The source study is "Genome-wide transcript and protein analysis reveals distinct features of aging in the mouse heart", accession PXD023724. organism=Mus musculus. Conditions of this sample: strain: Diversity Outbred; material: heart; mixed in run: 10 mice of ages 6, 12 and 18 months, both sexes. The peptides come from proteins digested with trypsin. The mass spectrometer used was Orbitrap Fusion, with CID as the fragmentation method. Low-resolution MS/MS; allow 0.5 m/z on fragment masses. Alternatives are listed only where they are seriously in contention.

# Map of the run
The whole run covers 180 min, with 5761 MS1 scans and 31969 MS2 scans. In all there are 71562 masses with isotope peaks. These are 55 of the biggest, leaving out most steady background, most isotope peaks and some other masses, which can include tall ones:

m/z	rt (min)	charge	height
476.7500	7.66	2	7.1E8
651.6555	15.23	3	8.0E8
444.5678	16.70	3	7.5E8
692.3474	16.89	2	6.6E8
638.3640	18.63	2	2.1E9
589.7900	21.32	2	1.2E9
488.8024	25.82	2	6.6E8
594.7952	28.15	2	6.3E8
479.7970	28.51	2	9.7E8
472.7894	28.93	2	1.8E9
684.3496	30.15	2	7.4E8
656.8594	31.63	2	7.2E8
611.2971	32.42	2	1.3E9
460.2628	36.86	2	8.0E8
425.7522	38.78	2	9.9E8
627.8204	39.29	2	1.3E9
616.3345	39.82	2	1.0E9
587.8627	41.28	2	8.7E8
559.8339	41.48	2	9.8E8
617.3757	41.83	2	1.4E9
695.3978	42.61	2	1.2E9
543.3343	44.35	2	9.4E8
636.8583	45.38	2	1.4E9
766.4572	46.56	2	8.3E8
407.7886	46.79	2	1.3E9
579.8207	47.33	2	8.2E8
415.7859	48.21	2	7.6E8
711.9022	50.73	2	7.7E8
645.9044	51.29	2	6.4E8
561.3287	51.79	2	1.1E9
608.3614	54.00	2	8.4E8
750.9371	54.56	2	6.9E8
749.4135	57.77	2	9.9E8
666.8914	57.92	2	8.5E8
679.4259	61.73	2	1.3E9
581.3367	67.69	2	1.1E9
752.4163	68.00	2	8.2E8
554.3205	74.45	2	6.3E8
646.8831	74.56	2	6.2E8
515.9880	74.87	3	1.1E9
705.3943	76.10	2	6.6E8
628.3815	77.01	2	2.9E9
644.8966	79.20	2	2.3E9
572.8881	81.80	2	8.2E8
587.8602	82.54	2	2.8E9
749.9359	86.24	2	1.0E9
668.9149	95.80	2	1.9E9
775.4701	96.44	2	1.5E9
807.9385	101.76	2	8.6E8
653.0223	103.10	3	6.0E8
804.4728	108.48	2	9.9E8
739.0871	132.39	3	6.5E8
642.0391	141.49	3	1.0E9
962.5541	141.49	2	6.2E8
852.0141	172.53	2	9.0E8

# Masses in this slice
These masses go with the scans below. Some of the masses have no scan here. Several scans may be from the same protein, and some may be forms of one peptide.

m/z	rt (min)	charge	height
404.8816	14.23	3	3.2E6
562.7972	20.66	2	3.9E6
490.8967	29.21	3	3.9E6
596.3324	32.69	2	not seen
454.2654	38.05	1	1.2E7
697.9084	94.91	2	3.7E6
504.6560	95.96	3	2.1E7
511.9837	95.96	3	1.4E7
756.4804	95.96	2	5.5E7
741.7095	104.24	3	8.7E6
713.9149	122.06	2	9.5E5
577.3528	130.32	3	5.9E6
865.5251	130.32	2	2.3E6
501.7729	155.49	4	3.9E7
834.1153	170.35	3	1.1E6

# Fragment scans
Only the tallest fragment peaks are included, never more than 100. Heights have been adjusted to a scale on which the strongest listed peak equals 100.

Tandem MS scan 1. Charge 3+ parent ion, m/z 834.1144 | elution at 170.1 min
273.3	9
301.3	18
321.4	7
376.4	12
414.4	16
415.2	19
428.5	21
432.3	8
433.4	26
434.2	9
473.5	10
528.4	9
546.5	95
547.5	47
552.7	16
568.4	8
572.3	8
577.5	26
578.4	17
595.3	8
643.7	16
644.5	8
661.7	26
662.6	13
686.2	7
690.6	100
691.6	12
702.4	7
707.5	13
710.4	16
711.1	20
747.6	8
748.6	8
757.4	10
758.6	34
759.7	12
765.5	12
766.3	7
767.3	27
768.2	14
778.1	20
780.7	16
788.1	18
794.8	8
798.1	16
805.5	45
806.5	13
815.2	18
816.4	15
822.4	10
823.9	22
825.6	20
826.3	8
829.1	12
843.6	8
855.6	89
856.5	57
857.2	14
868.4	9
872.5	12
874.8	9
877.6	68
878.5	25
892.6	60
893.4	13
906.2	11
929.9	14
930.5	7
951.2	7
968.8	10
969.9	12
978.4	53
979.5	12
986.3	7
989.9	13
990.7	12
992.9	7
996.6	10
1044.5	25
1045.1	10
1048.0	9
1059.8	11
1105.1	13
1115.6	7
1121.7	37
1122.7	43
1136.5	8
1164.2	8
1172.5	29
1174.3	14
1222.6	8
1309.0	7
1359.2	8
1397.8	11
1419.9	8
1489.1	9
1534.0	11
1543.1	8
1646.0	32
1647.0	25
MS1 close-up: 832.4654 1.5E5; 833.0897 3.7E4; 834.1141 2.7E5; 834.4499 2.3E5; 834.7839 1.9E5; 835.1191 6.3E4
Annotation: 376.4: y1+, 433.4: y2+, 546.5: y3+, 661.7: y4+, 758.6: y5+, 855.6: y6+, 428.5: y6++, 968.8: y7+, 906.2: y14++, 1044.5: y16++, 301.3: b1+, 414.4: b2+, 577.5: b3+, 892.6: b6+, 1121.7: b8+, 1419.9: b10+, 710.4: b10++, 767.3: b11++, 1646.0: b12+, 823.9: b12++, 978.4: b15++, 273.3: a1+, 690.6: b4+ or y10++, 434.2: y2+ iso1, 662.6: y4+ iso1, 759.7: y5+ iso1, 856.5: y6+ iso1, 893.4: b6+ iso1, 1647.0: b12+ iso1
Putative peptide: (tmt)-ALYLSDNDFEILPPDIGK(tmt) + a sodium ion in place of a proton (+21.982 Da) (site open) (confidence 90%)

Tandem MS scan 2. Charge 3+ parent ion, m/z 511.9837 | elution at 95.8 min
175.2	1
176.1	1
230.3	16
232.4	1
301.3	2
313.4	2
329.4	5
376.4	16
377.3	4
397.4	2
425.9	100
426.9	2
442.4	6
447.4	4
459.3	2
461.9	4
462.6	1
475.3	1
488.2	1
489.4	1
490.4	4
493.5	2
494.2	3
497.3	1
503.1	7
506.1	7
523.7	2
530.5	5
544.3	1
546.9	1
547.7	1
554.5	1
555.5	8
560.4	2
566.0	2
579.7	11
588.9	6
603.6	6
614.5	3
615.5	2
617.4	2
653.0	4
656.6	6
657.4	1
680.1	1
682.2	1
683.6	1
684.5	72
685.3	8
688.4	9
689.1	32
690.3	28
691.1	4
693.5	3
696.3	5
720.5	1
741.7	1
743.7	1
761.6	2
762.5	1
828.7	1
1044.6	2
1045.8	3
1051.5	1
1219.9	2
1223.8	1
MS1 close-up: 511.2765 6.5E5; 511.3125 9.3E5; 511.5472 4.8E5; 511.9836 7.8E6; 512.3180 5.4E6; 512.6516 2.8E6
Annotation: no ion series assigned
Putative peptide: unidentified

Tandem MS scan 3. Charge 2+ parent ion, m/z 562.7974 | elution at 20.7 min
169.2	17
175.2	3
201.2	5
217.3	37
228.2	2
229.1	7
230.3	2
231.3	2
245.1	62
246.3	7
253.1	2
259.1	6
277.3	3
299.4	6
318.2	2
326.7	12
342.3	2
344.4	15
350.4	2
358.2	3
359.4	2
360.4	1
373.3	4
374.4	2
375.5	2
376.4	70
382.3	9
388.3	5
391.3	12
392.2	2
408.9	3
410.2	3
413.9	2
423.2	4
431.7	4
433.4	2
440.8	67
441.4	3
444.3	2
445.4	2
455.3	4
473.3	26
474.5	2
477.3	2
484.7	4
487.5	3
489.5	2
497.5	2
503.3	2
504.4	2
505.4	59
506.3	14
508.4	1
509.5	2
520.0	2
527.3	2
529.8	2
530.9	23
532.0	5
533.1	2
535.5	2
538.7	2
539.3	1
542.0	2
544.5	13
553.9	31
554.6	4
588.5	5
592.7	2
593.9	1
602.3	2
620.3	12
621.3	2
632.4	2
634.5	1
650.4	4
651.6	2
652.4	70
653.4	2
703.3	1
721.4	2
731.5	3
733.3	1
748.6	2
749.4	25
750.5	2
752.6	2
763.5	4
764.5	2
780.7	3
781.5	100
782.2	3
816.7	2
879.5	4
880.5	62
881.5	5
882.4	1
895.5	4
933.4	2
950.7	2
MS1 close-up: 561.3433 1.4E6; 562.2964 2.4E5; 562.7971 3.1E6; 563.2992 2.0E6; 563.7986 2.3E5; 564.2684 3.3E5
Annotation: 376.4: y1+, 505.4: y2+, 652.4: y3+, 781.5: y4+, 391.3: y4++, 880.5: y5+, 440.8: y5++, 245.1: b2+, 344.4: b3+, 473.3: b4+, 620.3: b5+, 749.4: b6+, 763.5: y4-H2O+, 382.3: y4-H2O++, 455.3: b4-H2O+, 731.5: b6-H2O+, 217.3: a2+, 721.4: a6+, 553.9: precursor-H2O++, 474.5: b4+ iso1, 621.3: b5+ iso1, 653.4: y3+ iso1, 750.5: b6+ iso1, 881.5: y5+ iso1
Putative peptide: LMVEM(ox)EK(tmt) (confidence 99%)

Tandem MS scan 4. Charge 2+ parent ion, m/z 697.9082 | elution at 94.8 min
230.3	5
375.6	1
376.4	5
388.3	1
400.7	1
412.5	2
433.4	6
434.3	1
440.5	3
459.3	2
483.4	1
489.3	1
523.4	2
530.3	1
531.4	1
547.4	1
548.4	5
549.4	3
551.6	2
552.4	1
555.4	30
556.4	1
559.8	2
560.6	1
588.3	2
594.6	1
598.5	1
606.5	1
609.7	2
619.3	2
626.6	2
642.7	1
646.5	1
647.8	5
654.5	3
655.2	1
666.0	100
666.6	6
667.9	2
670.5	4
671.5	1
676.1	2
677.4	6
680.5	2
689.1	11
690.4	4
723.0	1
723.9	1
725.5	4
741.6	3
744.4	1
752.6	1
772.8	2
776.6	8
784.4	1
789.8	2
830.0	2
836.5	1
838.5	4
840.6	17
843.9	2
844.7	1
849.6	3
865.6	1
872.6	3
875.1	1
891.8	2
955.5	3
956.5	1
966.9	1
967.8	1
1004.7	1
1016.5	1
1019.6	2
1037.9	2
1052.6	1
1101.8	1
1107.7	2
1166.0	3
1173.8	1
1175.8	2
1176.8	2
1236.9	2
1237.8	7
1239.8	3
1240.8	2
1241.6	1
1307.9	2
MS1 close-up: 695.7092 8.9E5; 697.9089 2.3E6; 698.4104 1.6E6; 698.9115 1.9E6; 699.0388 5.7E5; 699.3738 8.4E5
Annotation: 376.4: y1+, 670.5: y3+, 741.6: y4+, 840.6: y5+, 955.5: y6+, 440.5: b2+, 555.4: b3+, 654.5: b4+, 725.5: b5+, 872.6: b6+, 689.1: precursor-H2O++, 556.4: b3+ iso1, 671.5: y3+ iso1, 956.5: y6+ iso1
Putative peptide: (tmt)-PLDVAFM(ox)K(tmt) (confidence 99%)

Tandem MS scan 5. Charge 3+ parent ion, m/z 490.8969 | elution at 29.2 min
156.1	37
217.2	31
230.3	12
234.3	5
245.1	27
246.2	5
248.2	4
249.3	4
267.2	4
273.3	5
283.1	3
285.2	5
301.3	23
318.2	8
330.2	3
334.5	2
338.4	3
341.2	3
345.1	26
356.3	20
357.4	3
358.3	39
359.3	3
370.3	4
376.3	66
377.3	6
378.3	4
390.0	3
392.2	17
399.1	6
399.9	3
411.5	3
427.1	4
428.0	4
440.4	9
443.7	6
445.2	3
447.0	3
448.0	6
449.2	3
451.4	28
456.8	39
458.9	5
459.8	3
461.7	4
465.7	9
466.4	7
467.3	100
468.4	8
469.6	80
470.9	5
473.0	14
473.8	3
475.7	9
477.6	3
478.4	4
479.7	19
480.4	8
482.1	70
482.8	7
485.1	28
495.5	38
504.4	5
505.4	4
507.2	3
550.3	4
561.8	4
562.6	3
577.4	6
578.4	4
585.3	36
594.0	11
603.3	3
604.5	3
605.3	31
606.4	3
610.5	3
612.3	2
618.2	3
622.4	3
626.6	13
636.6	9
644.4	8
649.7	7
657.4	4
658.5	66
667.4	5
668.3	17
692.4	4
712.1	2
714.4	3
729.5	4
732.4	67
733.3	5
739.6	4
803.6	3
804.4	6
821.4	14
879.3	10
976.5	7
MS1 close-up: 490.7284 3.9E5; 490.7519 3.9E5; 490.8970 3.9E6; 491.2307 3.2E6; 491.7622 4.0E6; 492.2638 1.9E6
Annotation: 156.1: y1+, 285.2: y2+, 399.1: y3+, 585.3: y4+, 732.4: y5+, 879.3: y6+, 440.4: y6++, 976.5: y7+, 301.3: b1+, 358.3: b2+, 495.5: b3+, 370.3: b5++, 594.0: b8++, 658.5: b9++, 267.2: y2-H2O+, 479.7: y7-H2O++, 330.2: a2+, 467.3: a3+, 485.1: precursor-H2O+++, 359.3: b2+ iso1, 733.3: y5+ iso1
Putative peptide: (tmt)-AGHPFM(ox)WNEH (confidence 99%)

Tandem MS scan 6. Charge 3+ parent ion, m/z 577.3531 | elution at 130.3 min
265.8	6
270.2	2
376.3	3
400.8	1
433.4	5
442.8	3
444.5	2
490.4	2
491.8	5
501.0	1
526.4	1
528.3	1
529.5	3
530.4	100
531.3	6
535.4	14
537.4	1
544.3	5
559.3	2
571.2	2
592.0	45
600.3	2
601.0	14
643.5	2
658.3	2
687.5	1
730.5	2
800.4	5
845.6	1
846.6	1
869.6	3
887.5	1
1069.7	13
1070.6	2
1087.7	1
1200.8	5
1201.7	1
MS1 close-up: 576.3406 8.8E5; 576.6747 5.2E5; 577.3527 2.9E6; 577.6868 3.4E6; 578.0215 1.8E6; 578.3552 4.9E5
Annotation: 376.3: y1+, 433.4: y2+, 530.4: y3+, 265.8: y3++, 643.5: y4+, 730.5: y5+, 687.5: b5+, 800.4: b6+, 887.5: b7+, 1200.8: b10+, 601.0: b10++, 869.6: b7-H2O+, 491.8: b8-H2O++, 1069.7: b9-H2O+, 535.4: b9-H2O++, 592.0: b10-H2O++, 531.3: y3+ iso1, 1070.6: b9-H2O+ iso1, 1201.7: b10+ iso1
Putative peptide: (tmt)-AGTLDLSLSLPGK(tmt) (confidence 99%)

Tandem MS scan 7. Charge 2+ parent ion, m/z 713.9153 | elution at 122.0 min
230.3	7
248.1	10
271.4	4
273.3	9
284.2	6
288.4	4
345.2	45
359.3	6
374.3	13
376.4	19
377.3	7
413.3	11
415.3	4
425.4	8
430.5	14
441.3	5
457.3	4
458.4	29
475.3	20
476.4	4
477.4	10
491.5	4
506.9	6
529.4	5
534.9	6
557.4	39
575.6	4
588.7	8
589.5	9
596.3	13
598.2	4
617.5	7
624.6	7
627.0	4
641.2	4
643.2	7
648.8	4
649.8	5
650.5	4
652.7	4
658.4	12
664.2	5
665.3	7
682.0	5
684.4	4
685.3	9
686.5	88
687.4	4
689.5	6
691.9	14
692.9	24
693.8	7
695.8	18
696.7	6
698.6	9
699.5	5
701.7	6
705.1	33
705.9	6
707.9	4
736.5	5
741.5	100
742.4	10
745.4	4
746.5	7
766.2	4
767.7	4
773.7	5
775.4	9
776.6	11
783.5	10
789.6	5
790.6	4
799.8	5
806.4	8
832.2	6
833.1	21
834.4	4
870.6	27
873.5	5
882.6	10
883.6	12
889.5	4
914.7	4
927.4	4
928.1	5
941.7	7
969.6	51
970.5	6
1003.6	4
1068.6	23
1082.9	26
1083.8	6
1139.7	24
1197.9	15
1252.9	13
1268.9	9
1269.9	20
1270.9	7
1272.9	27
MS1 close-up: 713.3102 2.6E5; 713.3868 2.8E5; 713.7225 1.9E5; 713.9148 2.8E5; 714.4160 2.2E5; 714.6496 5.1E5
Annotation: 288.4: y2+, 359.3: y3+, 741.5: y6+, 870.6: y7+, 969.6: y8+, 1082.9: y9+, 345.2: b1+, 557.4: b3+, 686.5: b4+, 783.5: b5+, 1068.6: b7+, 1139.7: b8+, 1252.9: b9+, 430.5: a2+, 529.4: a3+, 658.4: a4+, 458.4: y4+ or b2+, 705.1: precursor-H2O++, 687.4: b4+ iso1, 742.4: y6+ iso1, 970.5: y8+ iso1, 1083.8: y9+ iso1
Putative peptide: (tmt)-DLVEPWVAIR (confidence 99%)

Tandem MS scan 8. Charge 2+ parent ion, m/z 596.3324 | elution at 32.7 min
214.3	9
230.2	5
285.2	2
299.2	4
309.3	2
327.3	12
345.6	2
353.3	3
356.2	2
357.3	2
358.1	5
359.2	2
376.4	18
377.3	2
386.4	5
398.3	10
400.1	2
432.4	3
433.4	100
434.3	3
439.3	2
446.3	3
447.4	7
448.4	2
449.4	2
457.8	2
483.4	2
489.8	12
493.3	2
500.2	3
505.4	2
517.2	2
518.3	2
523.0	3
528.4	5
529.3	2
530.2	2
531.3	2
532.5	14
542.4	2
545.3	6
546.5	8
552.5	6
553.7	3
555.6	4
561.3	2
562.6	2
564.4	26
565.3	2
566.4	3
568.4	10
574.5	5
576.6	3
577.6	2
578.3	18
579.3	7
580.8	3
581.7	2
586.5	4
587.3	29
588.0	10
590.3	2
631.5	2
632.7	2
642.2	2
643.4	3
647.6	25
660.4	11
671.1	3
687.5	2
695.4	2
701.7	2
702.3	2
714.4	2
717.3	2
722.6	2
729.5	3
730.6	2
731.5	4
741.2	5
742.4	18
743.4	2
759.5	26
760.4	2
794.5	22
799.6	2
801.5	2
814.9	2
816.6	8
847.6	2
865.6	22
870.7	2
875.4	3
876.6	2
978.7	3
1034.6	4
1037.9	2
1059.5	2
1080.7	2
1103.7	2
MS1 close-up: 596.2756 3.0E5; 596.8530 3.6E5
Annotation: 376.4: y1+, 433.4: y2+, 532.5: y3+, 647.6: y4+, 794.5: y5+, 865.6: y6+, 978.7: y7+, 489.8: y7++, 214.3: b2+, 327.3: b3+, 398.3: b4+, 545.3: b5+, 660.4: b6+, 759.5: b7+, 816.6: b8+, 528.4: b5-NH3+, 643.4: b6-NH3+, 742.4: b7-NH3+, 299.2: a3+, 587.3: precursor-H2O++, 377.3: y1+ iso1, 434.3: y2+ iso1, 529.3: b5-NH3+ iso1, 743.4: b7-NH3+ iso1, 760.4: b7+ iso1
Putative peptide: VNLAM(ox)DVGK(tmt) (confidence 99%)

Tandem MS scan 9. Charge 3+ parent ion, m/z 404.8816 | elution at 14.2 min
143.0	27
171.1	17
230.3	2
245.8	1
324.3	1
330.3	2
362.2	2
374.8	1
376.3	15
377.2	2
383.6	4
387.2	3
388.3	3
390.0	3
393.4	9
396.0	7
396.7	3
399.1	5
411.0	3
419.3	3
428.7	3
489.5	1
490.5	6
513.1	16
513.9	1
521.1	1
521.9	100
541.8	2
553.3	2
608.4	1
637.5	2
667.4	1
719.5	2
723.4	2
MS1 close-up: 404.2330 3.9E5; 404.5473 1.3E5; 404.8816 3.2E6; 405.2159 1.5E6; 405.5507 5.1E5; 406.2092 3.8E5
Annotation: 376.3: y1+, 490.5: y2+, 719.5: y4+, 428.7: y5++, 521.9: y6++, 171.1: b2+, 608.4: b5+, 723.4: b6+, 419.3: b7++, 143.0: a2+, 513.1: y6-H2O++ or y6-NH3++, 399.1: precursor-H2O+++, 377.2: y1+ iso1
Putative peptide: GIWHNDNK(tmt) (confidence 99%)

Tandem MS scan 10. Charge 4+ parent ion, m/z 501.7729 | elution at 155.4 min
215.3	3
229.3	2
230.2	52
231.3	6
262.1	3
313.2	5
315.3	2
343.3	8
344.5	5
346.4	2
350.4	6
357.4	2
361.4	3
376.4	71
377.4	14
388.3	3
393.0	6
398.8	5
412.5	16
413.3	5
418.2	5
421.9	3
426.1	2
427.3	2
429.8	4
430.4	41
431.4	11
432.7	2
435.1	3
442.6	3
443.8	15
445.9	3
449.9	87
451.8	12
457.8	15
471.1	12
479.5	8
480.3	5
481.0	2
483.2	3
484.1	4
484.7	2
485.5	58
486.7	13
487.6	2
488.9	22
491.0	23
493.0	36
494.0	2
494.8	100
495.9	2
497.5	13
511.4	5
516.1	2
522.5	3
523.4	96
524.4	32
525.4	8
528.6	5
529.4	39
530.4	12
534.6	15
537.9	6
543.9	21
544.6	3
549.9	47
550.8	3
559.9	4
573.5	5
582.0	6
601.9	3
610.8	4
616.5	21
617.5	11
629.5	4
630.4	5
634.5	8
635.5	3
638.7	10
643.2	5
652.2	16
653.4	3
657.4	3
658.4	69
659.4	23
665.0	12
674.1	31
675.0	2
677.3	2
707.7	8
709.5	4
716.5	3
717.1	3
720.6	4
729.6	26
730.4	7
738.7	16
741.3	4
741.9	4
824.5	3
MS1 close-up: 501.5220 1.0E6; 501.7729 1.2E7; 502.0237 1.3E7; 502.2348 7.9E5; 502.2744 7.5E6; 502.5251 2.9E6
Annotation: no ion series assigned
Putative peptide: unassigned

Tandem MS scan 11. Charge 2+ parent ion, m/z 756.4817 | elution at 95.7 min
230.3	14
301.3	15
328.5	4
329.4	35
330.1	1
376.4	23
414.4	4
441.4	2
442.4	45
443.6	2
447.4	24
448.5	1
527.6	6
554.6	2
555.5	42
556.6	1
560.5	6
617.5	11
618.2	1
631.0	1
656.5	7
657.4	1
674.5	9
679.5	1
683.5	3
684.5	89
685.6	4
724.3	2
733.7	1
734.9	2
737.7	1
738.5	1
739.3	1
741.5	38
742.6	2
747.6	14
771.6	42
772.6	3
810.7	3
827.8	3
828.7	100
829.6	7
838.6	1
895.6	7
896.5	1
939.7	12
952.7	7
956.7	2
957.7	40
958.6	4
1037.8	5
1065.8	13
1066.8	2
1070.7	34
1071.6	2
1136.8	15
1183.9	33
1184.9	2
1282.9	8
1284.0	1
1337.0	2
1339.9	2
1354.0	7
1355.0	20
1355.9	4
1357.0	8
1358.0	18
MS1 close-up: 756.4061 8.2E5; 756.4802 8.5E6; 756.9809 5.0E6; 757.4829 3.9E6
Annotation: 376.4: y1+, 447.4: y2+, 560.5: y3+, 617.5: y4+, 674.5: y5+, 771.6: y6+, 828.7: y7+, 957.7: y8+, 1070.7: y9+, 1183.9: y10+, 329.4: b1+, 442.4: b2+, 555.5: b3+, 684.5: b4+, 741.5: b5+, 838.6: b6+, 895.6: b7+, 952.7: b8+, 1065.8: b9+, 1136.8: b10+, 939.7: y8-H2O+, 301.3: a1+, 414.4: a2+, 527.6: a3+, 1037.8: a9+, 747.6: precursor-H2O++, 443.6: b2+ iso1, 448.5: y2+ iso1, 556.6: b3+ iso1, 685.6: b4+ iso1, 742.6: b5+ iso1, 772.6: y6+ iso1, 829.6: y7+ iso1, 896.5: b7+ iso1, 958.6: y8+ iso1, 1066.8: b9+ iso1, 1071.6: y9+ iso1, 1184.9: y10+ iso1
Putative peptide: (tmt)-VLLEGPGGLAK(tmt) (confidence 99%)

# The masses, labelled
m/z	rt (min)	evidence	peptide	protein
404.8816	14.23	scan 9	GIWHNDNK(tmt)	Ckm (or a close relative)
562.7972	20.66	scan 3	LMVEM(ox)EK(tmt)	Ckm
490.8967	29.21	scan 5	(tmt)-AGHPFM(ox)WNEH	Ckm
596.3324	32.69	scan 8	VNLAM(ox)DVGK(tmt)	Pkm
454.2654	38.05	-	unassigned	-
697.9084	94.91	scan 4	(tmt)-PLDVAFM(ox)K(tmt)	Septin2
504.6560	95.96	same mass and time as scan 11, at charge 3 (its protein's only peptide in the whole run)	(tmt)-VLLEGPGGLAK(tmt)	Asph (or a close relative) (rests on one peptide)
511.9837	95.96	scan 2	unassigned	-
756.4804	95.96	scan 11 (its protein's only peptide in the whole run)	(tmt)-VLLEGPGGLAK(tmt)	Asph (or a close relative) (rests on one peptide)
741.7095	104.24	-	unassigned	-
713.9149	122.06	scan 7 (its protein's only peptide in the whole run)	(tmt)-DLVEPWVAIR	Ephb4 (rests on one peptide)
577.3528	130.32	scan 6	(tmt)-AGTLDLSLSLPGK(tmt)	Thbs1
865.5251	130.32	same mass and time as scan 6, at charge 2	(tmt)-AGTLDLSLSLPGK(tmt)	Thbs1
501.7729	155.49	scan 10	unassigned	-
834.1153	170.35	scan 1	(tmt)-ALYLSDNDFEILPPDIGK(tmt) + a sodium ion in place of a proton (+21.982 Da) (site open)	Rsu1

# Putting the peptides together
- Scans 3, 5 and 9: 3 peptides of Creatine kinase M-type (Ckm, P07310). These scans cover residues 216-223, 267-276 and 359-365 of its 381 residues. 1 of the peptides could also come from a close relative.